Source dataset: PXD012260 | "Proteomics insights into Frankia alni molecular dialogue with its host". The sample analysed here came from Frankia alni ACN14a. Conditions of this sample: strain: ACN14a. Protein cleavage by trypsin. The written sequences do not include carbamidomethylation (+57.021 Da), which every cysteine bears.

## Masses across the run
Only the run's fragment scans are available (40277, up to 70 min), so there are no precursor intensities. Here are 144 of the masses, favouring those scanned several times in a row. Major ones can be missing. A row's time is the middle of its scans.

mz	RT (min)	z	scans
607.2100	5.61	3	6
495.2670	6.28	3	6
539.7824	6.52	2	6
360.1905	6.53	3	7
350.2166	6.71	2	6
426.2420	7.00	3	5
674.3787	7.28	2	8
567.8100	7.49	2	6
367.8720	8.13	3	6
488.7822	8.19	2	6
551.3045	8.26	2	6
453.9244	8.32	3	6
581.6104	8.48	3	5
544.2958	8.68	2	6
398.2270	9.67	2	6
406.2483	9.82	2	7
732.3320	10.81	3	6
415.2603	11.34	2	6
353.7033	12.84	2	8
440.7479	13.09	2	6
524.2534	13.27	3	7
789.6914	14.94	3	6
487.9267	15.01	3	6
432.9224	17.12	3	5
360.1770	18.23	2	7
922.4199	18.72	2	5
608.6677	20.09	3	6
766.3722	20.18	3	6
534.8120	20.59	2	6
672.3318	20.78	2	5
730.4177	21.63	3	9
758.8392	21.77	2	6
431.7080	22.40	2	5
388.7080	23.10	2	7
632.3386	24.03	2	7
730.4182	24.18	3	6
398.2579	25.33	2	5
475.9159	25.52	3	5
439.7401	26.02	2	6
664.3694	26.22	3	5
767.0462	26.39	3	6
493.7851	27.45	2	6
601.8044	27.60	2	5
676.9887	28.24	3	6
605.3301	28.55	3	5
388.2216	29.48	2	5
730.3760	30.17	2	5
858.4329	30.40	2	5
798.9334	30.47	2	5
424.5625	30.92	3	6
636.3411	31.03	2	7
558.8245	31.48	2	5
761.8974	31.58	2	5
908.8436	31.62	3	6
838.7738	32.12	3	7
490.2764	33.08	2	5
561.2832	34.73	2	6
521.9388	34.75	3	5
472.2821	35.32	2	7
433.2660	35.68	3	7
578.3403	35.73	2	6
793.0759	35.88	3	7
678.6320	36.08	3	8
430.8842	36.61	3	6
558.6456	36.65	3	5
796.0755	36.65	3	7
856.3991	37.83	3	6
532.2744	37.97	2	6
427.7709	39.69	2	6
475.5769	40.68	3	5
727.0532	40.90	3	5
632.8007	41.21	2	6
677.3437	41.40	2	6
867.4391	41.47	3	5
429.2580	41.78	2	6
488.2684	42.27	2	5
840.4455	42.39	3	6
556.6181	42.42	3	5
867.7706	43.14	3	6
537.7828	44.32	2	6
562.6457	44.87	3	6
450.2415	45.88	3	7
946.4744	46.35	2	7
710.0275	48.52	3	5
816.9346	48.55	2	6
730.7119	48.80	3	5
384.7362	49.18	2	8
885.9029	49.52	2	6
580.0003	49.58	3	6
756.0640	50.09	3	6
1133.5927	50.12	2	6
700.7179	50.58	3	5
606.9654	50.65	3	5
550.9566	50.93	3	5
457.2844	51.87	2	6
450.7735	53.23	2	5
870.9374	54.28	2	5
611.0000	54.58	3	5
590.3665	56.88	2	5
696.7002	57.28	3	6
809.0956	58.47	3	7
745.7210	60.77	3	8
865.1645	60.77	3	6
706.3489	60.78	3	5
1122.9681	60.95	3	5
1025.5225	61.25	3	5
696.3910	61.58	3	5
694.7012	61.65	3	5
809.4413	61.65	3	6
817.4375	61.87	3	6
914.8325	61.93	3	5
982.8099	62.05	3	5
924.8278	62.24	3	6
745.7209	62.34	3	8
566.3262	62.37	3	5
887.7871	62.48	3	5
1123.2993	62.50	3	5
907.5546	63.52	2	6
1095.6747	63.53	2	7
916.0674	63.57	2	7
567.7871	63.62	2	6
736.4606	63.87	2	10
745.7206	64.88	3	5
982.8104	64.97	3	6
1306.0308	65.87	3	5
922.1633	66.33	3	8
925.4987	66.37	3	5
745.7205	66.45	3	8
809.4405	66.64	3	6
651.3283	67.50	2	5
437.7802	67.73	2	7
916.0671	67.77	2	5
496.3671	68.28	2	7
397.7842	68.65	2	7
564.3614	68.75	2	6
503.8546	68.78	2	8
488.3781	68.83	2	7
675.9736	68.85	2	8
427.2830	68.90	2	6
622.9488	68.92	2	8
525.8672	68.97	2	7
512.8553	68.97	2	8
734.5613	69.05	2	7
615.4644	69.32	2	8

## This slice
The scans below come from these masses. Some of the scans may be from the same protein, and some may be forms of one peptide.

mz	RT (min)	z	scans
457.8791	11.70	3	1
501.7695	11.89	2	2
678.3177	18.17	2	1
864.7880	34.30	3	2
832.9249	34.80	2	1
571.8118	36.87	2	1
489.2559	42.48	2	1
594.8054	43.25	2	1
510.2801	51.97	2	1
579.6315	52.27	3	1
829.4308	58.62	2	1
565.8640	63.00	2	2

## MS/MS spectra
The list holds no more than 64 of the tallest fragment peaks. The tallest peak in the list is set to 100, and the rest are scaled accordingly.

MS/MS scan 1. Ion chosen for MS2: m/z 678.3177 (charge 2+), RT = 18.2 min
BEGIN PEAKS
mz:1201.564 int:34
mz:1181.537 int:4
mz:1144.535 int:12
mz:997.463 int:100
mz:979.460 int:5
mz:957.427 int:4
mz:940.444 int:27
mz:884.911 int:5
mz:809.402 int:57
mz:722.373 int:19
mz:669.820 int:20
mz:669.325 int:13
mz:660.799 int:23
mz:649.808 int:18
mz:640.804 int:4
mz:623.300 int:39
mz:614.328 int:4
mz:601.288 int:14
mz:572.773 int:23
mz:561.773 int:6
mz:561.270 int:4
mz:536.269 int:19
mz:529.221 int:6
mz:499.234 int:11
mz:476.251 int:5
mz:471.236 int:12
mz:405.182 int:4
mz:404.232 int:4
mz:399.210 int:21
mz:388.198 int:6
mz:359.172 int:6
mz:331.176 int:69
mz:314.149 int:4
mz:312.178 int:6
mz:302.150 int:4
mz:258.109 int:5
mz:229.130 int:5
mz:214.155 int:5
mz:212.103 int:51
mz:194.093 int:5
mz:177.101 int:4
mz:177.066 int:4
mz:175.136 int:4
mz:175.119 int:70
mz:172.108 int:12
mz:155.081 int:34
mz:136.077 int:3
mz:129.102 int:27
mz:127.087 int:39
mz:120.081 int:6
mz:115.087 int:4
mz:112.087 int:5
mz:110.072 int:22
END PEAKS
Peak annotations:
175.119  y1 +R
312.178  y2 +H
399.210  y3 +S
536.269  y4 +H
623.300  y5 +S
722.373  y6 +V
809.402  y7 +S
940.444  y8 +M
997.463  y9 +G
499.234  y9++
1144.535  y10 +F
572.773  y10++
1201.564  y11 +G
601.288  y11++
649.808  y12++ +P
155.081  b2 +GP
212.103  b3 +G
359.172  b4 +F
957.427  b10
979.460  y9-H2O
640.804  y12-H2O++
194.093  b3-H2O
529.221  b6-H2O
127.087  a2
331.176  a4
302.150  PGF internal
405.182  MSVS internal
110.072  immonium H
112.087  immonium R-NH3
120.081  immonium F
Top candidate: GPGFGMSVSHSHR
Estimated confidence: 0.99

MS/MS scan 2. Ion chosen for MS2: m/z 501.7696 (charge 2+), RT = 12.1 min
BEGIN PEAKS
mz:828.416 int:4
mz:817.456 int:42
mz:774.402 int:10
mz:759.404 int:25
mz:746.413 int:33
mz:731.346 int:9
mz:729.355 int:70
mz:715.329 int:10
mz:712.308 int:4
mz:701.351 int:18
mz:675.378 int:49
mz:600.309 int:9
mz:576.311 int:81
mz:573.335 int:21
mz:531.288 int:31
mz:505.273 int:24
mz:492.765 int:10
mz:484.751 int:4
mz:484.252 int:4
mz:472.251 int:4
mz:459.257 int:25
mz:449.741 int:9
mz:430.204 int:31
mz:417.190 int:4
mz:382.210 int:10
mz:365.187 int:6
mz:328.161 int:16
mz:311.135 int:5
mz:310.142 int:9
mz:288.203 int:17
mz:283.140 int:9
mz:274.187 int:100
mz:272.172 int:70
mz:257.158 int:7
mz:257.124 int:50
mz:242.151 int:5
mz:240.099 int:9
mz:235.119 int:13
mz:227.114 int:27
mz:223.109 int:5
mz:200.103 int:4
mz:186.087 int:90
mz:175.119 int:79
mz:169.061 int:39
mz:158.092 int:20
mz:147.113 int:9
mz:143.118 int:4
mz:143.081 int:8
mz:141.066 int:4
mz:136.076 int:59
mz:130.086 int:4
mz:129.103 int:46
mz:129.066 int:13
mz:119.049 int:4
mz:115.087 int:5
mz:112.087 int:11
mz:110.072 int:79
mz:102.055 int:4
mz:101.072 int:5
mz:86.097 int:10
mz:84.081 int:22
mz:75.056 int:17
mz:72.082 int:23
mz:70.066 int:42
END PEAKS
Peak annotations:
175.119  y1 +R
505.273  y5
576.311  y6 +A
675.378  y7 +V
746.413  y8 +A
817.456  y9 +A
186.087  b2 +GQ
257.124  b3 +A
328.161  b4 +A
828.416  b10
169.061  b2-NH3
240.099  b3-NH3
311.135  b4-NH3
158.092  a2
492.765  precursor-H2O++
242.151  AAV internal
72.082  immonium V
101.072  immonium Q
112.087  immonium R-NH3
Top candidate: GQAAVATTAGR
Estimated confidence: 0.99

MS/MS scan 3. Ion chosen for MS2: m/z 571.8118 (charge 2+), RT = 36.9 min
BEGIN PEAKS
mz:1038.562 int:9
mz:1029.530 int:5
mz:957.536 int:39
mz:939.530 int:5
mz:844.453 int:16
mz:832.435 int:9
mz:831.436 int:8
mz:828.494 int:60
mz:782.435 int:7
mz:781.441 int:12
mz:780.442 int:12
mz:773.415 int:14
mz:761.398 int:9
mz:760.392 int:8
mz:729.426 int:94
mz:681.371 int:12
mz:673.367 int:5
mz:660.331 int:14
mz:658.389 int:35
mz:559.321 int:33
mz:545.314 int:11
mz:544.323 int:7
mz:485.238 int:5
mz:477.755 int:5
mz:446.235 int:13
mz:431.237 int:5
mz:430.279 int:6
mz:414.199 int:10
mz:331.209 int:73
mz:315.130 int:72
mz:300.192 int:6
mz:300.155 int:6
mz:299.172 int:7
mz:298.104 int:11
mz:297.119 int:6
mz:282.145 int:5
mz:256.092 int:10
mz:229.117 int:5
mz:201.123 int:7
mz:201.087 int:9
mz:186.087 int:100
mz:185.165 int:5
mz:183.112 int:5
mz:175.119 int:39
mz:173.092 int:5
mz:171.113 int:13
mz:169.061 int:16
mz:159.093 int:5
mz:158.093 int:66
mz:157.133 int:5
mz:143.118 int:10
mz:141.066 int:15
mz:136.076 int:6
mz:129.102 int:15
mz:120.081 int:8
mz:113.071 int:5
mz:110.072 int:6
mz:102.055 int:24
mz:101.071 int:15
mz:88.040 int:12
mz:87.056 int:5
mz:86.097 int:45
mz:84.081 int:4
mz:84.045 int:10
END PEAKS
Peak annotations:
175.119  y1 +R
331.209  y3 +GV
446.235  y4 +D
559.321  y5 +I
658.389  y6 +V
729.426  y7 +A
828.494  y8 +V
957.536  y9 +E
186.087  b2 +NA
315.130  b3 +E
414.199  b4 +V
485.238  b5 +A
939.530  y9-H2O
169.061  b2-NH3
297.119  b3-H2O
298.104  b3-NH3
87.056  a1
158.093  a2
173.092  AE-CO internal
201.087  AE internal
201.123  EV-CO internal
229.117  EV internal
282.145  AEV-H2O internal
300.155  AEV internal
84.045  immonium E-H2O
86.097  immonium L/I
88.040  immonium D
102.055  immonium E
Top candidate: NAEVAVIDGVR
Estimated confidence: 0.99
Further peaks fit a co-eluting peptide: IGGRPAEVVASELQQR, 3+, precursor 570.65. Ions: b2 171.113, y3 431.237, y4 544.323, y5 673.367, b7 681.371, y6 760.392, b8 780.442, y7 831.436

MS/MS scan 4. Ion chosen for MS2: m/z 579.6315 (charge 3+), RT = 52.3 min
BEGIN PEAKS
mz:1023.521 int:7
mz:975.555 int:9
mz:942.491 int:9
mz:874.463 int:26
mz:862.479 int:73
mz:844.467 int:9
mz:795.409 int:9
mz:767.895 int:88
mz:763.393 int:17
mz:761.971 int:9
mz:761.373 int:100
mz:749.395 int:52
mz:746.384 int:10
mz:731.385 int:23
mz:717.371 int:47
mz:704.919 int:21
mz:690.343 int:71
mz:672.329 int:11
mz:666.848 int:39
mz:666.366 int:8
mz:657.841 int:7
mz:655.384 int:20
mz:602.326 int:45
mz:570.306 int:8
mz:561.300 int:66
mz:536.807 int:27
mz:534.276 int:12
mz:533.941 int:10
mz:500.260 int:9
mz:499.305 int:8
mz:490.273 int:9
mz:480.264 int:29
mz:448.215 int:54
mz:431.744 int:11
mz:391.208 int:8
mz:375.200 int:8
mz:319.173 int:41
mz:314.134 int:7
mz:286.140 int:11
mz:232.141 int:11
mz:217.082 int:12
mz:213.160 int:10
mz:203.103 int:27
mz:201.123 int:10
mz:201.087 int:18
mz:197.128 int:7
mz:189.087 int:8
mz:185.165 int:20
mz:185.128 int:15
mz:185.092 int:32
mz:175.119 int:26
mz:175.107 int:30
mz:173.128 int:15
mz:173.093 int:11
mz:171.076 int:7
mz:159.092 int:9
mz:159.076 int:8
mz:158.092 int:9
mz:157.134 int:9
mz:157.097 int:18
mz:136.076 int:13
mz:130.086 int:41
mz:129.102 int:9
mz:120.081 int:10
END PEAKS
Peak annotations:
175.119  y1 +R
480.264  y10++
536.807  y11++ +L
602.326  y12++ +M
666.848  y13++ +E
717.371  y14++ +T
767.895  y15++ +T
203.103  b2 +TT
158.092  y1-NH3
570.306  y6-NH3
942.491  y10-NH3
657.841  y13-H2O++
185.092  b2-H2O
286.140  b3-H2O
175.107  a2
Top candidate: TTTTEMLGAMLAAGGRR
Estimated confidence: 0.90
Further peaks fit a co-eluting peptide: GPHVVTSALLAELESGR, 3+, precursor 579.32. Ions: y2 232.141, y3 319.173, b4 391.208, y4 448.215, y5 561.300, y6 690.343, b8 749.395, b9 862.479, y8 874.463

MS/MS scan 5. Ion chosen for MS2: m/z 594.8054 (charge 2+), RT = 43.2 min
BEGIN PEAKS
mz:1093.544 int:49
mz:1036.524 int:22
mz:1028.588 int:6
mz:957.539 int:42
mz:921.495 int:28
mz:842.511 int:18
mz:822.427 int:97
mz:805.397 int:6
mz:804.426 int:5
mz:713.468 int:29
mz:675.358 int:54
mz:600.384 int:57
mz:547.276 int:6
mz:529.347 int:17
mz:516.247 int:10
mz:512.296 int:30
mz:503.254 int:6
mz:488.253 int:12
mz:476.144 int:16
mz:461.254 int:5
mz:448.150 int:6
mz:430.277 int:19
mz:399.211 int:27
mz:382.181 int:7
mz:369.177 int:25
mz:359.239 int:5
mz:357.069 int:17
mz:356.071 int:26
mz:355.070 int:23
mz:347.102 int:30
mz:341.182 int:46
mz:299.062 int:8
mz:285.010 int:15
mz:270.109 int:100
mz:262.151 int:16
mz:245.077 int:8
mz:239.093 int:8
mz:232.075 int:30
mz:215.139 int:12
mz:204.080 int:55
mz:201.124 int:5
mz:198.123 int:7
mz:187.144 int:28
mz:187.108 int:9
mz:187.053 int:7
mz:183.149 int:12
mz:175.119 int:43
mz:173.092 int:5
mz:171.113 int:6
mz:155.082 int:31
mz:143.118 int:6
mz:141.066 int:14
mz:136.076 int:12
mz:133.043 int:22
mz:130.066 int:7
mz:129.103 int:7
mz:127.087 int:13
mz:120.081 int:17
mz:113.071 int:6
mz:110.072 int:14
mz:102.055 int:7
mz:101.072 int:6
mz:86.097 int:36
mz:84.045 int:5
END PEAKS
Peak annotations:
175.119  y1 +R
359.239  y3 +LA
430.277  y4 +A
529.347  y5 +V
600.384  y6 +A
713.468  y7 +I
842.511  y8 +E
957.539  y9 +D
232.075  b2 +CA
347.102  b3 +D
476.144  b4 +E
133.043  a1
204.080  a2
448.150  a4
84.045  immonium E-H2O
86.097  immonium L/I
102.055  immonium E
Top candidate: CADEIAVALAR
Estimated confidence: 0.99

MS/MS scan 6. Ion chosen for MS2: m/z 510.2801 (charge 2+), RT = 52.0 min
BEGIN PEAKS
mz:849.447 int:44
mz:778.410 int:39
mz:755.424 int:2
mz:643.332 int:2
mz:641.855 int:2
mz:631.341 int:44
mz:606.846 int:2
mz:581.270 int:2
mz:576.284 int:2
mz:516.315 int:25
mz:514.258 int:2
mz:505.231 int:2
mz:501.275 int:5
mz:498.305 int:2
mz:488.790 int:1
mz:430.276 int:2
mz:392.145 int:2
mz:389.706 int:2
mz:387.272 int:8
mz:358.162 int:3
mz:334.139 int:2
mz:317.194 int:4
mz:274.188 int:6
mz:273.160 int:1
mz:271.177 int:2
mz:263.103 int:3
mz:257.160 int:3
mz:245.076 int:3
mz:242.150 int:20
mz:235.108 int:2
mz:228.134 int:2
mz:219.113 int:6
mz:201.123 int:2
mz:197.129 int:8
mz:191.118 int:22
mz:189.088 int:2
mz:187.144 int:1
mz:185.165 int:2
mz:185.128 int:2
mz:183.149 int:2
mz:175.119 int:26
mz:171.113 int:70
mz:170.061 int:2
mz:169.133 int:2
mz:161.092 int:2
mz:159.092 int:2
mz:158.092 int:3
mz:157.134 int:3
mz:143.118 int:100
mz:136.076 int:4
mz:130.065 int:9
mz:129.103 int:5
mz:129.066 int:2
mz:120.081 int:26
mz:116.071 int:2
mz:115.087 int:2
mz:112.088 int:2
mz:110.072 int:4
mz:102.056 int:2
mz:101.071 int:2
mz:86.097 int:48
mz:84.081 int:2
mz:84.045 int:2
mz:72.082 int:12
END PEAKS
Peak annotations:
175.119  y1 +R
274.188  y2 +V
387.272  y3 +L
516.315  y4 +E
631.341  y5 +D
778.410  y6 +F
389.706  y6++
849.447  y7 +A
171.113  b2 +GL
242.150  b3 +A
158.092  y1-NH3
257.160  y2-NH3
498.305  y4-H2O
143.118  a2
501.275  precursor-H2O++
157.134  LA-CO internal
185.128  LA internal
191.118  AF-CO internal
219.113  AF internal
235.108  FD-CO internal
245.076  DE internal
263.103  FD internal
334.139  AFD internal
358.162  DEL internal
392.145  FDE internal
505.231  FDEL internal
72.082  immonium V
84.045  immonium E-H2O
86.097  immonium L/I
102.056  immonium E
112.088  immonium R-NH3
120.081  immonium F
Top candidate: GLAFDELVR
Estimated confidence: 0.99

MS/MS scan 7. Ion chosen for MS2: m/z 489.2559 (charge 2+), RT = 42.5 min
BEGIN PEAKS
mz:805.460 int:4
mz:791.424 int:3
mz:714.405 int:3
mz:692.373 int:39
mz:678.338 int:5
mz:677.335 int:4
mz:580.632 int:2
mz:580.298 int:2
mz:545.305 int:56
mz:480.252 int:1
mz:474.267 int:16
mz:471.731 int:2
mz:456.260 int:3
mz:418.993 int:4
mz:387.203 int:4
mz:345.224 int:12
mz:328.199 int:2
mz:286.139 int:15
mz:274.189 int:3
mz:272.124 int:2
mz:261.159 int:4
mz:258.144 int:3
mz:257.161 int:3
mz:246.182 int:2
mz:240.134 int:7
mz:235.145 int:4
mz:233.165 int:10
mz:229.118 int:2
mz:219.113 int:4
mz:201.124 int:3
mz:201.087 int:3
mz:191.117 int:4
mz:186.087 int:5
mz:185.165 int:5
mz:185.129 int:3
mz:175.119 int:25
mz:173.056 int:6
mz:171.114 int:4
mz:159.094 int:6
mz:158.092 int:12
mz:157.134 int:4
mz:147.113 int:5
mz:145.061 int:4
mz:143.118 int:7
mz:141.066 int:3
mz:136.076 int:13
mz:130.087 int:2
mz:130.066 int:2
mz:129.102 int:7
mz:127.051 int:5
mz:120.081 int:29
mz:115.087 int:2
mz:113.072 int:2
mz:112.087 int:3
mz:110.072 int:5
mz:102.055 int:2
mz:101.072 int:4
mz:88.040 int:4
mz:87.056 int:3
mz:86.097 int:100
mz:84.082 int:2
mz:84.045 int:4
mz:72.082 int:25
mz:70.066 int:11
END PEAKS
Peak annotations:
175.119  y1 +R
274.189  y2 +V
345.224  y3 +A
474.267  y4 +E
545.305  y5 +A
692.373  y6 +F
805.460  y7 +L
173.056  b2 +GD
286.139  b3 +L
158.092  y1-NH3
257.161  y2-NH3
328.199  y3-NH3
456.260  y4-H2O
145.061  a2
258.144  a3
480.252  precursor-H2O++
143.118  AV-CO internal
171.114  AV internal
191.117  FA-CO internal
201.087  AE internal
201.124  DL-CO internal
219.113  FA internal
229.118  DL internal
233.165  LF-CO internal
261.159  LF internal
272.124  AEA internal
72.082  immonium V
84.045  immonium E-H2O
86.097  immonium L/I
88.040  immonium D
102.055  immonium E
112.087  immonium R-NH3
120.081  immonium F
Top candidate: GDLFAEAVR
Estimated confidence: 0.99

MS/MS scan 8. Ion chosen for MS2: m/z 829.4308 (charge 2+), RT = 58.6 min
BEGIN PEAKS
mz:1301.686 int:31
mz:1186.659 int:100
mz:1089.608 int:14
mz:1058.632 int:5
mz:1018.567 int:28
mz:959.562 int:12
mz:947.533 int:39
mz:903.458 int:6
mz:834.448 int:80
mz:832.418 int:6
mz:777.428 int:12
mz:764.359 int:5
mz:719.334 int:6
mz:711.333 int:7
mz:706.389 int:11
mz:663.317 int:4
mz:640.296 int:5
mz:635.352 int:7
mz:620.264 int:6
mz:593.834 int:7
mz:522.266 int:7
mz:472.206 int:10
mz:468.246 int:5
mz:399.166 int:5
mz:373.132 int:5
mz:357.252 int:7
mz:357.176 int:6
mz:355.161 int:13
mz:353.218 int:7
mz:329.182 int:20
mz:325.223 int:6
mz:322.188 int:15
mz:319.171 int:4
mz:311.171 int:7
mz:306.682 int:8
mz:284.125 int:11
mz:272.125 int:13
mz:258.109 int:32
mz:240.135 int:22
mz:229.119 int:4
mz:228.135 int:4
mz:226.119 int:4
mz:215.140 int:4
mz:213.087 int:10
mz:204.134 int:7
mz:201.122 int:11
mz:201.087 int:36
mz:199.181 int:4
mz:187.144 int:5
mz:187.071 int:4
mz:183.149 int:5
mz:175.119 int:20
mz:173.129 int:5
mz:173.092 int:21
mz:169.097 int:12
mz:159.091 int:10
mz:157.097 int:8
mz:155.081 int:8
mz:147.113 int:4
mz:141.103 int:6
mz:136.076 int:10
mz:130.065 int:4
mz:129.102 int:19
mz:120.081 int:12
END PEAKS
Peak annotations:
175.119  y1 +R
322.188  y2 +F
522.266  y4 +AE
635.352  y5 +L
706.389  y6 +A
777.428  y7 +A
834.448  y8 +G
947.533  y9 +I
1018.567  y10 +A
1089.608  y11 +A
1186.659  y12 +P
593.834  y12++
1301.686  y13 +D
201.087  b2 +AE
258.109  b3 +G
357.176  b4 +V
472.206  b5 +D
640.296  b7 +PA
711.333  b8 +A
173.092  a2
329.182  a4
129.102  GV-CO internal
141.103  PA-CO internal
157.097  GV internal
169.097  PA internal
187.071  EG internal
213.087  DP internal
240.135  PAA internal
272.125  GVD internal
284.125  DPA internal
353.218  PAAI internal
355.161  DPAA internal
120.081  immonium F
Top candidate: AEGVDPAAIGAALAEFR
Estimated confidence: 0.99

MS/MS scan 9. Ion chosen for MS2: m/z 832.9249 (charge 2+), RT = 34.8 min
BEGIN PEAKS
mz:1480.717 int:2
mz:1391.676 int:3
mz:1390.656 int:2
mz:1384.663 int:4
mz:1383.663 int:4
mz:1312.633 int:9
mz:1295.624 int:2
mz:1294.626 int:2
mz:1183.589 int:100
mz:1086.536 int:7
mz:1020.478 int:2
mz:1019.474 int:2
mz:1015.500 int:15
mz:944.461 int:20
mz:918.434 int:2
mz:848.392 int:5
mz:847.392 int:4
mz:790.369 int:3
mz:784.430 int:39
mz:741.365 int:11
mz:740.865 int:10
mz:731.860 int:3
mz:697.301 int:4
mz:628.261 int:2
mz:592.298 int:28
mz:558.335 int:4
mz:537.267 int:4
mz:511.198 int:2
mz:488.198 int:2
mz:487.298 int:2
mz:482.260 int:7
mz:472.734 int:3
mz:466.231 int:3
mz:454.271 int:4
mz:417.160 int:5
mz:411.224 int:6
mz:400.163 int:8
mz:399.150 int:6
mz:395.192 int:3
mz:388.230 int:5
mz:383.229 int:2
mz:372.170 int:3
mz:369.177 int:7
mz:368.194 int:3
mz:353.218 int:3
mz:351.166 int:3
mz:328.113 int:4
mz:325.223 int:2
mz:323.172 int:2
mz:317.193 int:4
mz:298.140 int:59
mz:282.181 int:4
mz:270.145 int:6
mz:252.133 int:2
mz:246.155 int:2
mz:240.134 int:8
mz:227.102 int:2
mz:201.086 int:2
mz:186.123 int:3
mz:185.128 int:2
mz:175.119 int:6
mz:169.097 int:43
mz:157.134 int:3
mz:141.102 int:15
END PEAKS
Peak annotations:
175.119  y1 +R
246.155  y2 +A
317.193  y3 +A
388.230  y4 +A
487.298  y5 +V
558.335  y6 +A
784.430  y8 +PE
944.461  y9 +C
472.734  y9++
1015.500  y10 +A
1086.536  y11 +A
1183.589  y12 +P
592.298  y12++
1312.633  y13 +E
1383.663  y14 +A
1480.717  y15 +P
740.865  y15++
185.128  b2 +LA
282.181  b3 +P
353.218  b4 +A
482.260  b5 +E
1294.626  y13-H2O
731.860  y15-H2O++
157.134  a2
325.223  a4
141.102  AP-CO internal
169.097  AP internal
201.086  AE internal
227.102  EP internal
240.134  APA internal
298.140  PAE internal
369.177  APAE internal
395.192  PAEP internal
400.163  PAAC internal
466.231  PAEPA internal
537.267  PAEPAA internal
741.365  y15++ isotope
1295.624  y13-H2O isotope
1384.663  y14 isotope
Top candidate: LAPAEPAACPEAVAAAR
Estimated confidence: 0.99

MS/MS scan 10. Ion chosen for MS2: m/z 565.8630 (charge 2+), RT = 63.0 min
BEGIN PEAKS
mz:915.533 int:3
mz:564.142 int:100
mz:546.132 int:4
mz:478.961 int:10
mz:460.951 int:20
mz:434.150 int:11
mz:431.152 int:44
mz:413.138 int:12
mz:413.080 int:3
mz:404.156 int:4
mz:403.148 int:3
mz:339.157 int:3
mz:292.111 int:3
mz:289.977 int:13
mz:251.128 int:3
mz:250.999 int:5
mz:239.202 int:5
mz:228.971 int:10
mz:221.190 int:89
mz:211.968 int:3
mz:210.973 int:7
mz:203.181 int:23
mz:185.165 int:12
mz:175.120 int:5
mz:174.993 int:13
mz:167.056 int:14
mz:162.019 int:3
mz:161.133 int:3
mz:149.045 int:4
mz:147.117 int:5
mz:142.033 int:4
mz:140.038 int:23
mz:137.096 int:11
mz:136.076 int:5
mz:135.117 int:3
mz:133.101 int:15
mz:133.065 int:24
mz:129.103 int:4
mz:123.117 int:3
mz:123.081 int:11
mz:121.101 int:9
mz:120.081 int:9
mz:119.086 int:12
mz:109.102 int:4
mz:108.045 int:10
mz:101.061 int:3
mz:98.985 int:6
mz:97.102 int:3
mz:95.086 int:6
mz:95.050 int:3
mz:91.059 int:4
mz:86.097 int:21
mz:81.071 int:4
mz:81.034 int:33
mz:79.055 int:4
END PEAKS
Peak annotations: no ion series assigned
Top candidate: not identified

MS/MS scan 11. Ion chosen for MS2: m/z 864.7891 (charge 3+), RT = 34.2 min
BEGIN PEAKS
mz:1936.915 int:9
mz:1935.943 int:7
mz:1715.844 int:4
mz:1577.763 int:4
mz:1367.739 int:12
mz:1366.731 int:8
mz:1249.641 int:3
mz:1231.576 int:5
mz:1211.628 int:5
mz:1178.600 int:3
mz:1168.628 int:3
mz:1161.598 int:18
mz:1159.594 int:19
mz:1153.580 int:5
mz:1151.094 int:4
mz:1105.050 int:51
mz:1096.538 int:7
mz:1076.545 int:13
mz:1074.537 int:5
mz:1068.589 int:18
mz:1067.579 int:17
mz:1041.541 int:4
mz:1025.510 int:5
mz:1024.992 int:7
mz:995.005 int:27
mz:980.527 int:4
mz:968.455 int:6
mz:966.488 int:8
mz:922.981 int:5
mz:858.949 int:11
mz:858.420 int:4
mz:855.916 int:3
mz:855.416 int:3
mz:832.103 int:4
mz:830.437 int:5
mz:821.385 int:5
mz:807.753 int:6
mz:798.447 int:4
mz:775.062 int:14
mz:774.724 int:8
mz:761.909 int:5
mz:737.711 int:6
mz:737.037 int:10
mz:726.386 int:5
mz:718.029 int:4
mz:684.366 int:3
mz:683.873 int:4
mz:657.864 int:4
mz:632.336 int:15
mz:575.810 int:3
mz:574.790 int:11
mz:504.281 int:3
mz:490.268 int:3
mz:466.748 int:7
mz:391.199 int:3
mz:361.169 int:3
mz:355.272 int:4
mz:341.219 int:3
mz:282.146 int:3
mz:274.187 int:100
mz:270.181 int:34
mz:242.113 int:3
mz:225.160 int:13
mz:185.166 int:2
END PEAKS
Peak annotations: no ion series assigned
Top candidate: no confident match

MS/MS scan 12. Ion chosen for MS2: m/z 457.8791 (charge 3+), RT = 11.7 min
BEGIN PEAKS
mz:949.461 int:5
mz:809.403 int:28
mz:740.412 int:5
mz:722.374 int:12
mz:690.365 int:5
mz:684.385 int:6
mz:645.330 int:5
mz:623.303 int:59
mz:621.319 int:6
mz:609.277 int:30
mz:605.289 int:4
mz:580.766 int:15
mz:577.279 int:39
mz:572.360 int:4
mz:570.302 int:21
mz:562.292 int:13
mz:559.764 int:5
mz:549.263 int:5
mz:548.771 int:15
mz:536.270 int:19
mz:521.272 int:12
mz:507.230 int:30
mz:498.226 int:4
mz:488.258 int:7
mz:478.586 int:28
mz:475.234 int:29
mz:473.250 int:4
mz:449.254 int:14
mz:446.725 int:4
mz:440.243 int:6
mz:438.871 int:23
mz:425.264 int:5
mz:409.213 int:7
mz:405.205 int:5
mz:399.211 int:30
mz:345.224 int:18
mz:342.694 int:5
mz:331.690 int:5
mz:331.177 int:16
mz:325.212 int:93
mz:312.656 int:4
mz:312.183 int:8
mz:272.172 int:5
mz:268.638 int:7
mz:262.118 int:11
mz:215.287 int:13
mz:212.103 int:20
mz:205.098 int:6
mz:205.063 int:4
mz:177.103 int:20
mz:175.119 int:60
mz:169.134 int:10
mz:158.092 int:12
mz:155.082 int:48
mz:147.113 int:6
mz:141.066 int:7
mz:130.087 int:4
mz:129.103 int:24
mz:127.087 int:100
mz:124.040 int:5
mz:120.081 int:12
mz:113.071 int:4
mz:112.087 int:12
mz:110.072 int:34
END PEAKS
Relative to scan 1, the neutral mass is about 15.99 Da heavier. The peaks in common include scan 1's b2, b3, y1, y3, y4, y5, y6 and y7. Shifted by that mass, divided by the ion's charge: that scan's y9++ to 507.230, y10++ to 580.766, y11++ to 609.277.
Peak annotations:
175.119  y1 +R
399.211  y3 +SH
536.270  y4 +H
268.638  y4++
623.303  y5 +S
722.374  y6 +V
809.403  y7 +S
405.205  y7++
507.230  y9++ +GM(ox)
580.766  y10++ +F
609.277  y11++ +G
438.871  y12+++ +P
155.082  b2 +GP
212.103  b3 +G
158.092  y1-NH3
605.289  y5-H2O
949.461  y9-CH4SO
475.234  y9-CH4SO++
498.226  y9-H2O++
548.771  y10-CH4SO++
577.279  y11-CH4SO++
127.087  a2
177.103  GF-CO internal
205.063  GM(ox) internal
205.098  GF internal
262.118  GFG internal
110.072  immonium H
112.087  immonium R-NH3
120.081  immonium F
Top candidate: GPGFGM(ox)SVSHSHR
Estimated confidence: 0.99

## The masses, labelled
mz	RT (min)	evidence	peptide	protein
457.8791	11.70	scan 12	GPGFGM(ox)SVSHSHR	rpmB
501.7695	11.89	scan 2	GQAAVATTAGR	Putative gluconeogenesis factor (Q0RH02)
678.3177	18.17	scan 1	GPGFGMSVSHSHR	rpmB
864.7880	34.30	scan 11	unknown	-
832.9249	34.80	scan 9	LAPAEPAACPEAVAAAR	Putative gluconeogenesis factor (Q0RH02)
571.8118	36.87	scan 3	NAEVAVIDGVR	murD
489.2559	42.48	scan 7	GDLFAEAVR	murD
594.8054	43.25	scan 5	CADEIAVALAR	murD
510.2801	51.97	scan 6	GLAFDELVR	murD
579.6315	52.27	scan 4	TTTTEMLGAMLAAGGRR	murD
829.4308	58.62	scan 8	AEGVDPAAIGAALAEFR	murD
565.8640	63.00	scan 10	unknown	-

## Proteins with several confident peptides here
- Scans 2 and 9: 2 peptides of Putative gluconeogenesis factor (FRAAL4591, Q0RH02). These scans cover residues 212-222 and 228-244 of its 483 residues.
- Scans 3, 4, 5, 6, 7 and 8: 6 peptides of UDP-N-acetylmuramoylalanine--D-glutamate ligase (murD, Q0RNP3). These scans cover residues 130-146, 302-318, 324-334, 367-375, 390-400 and 449-457 of its 461 residues.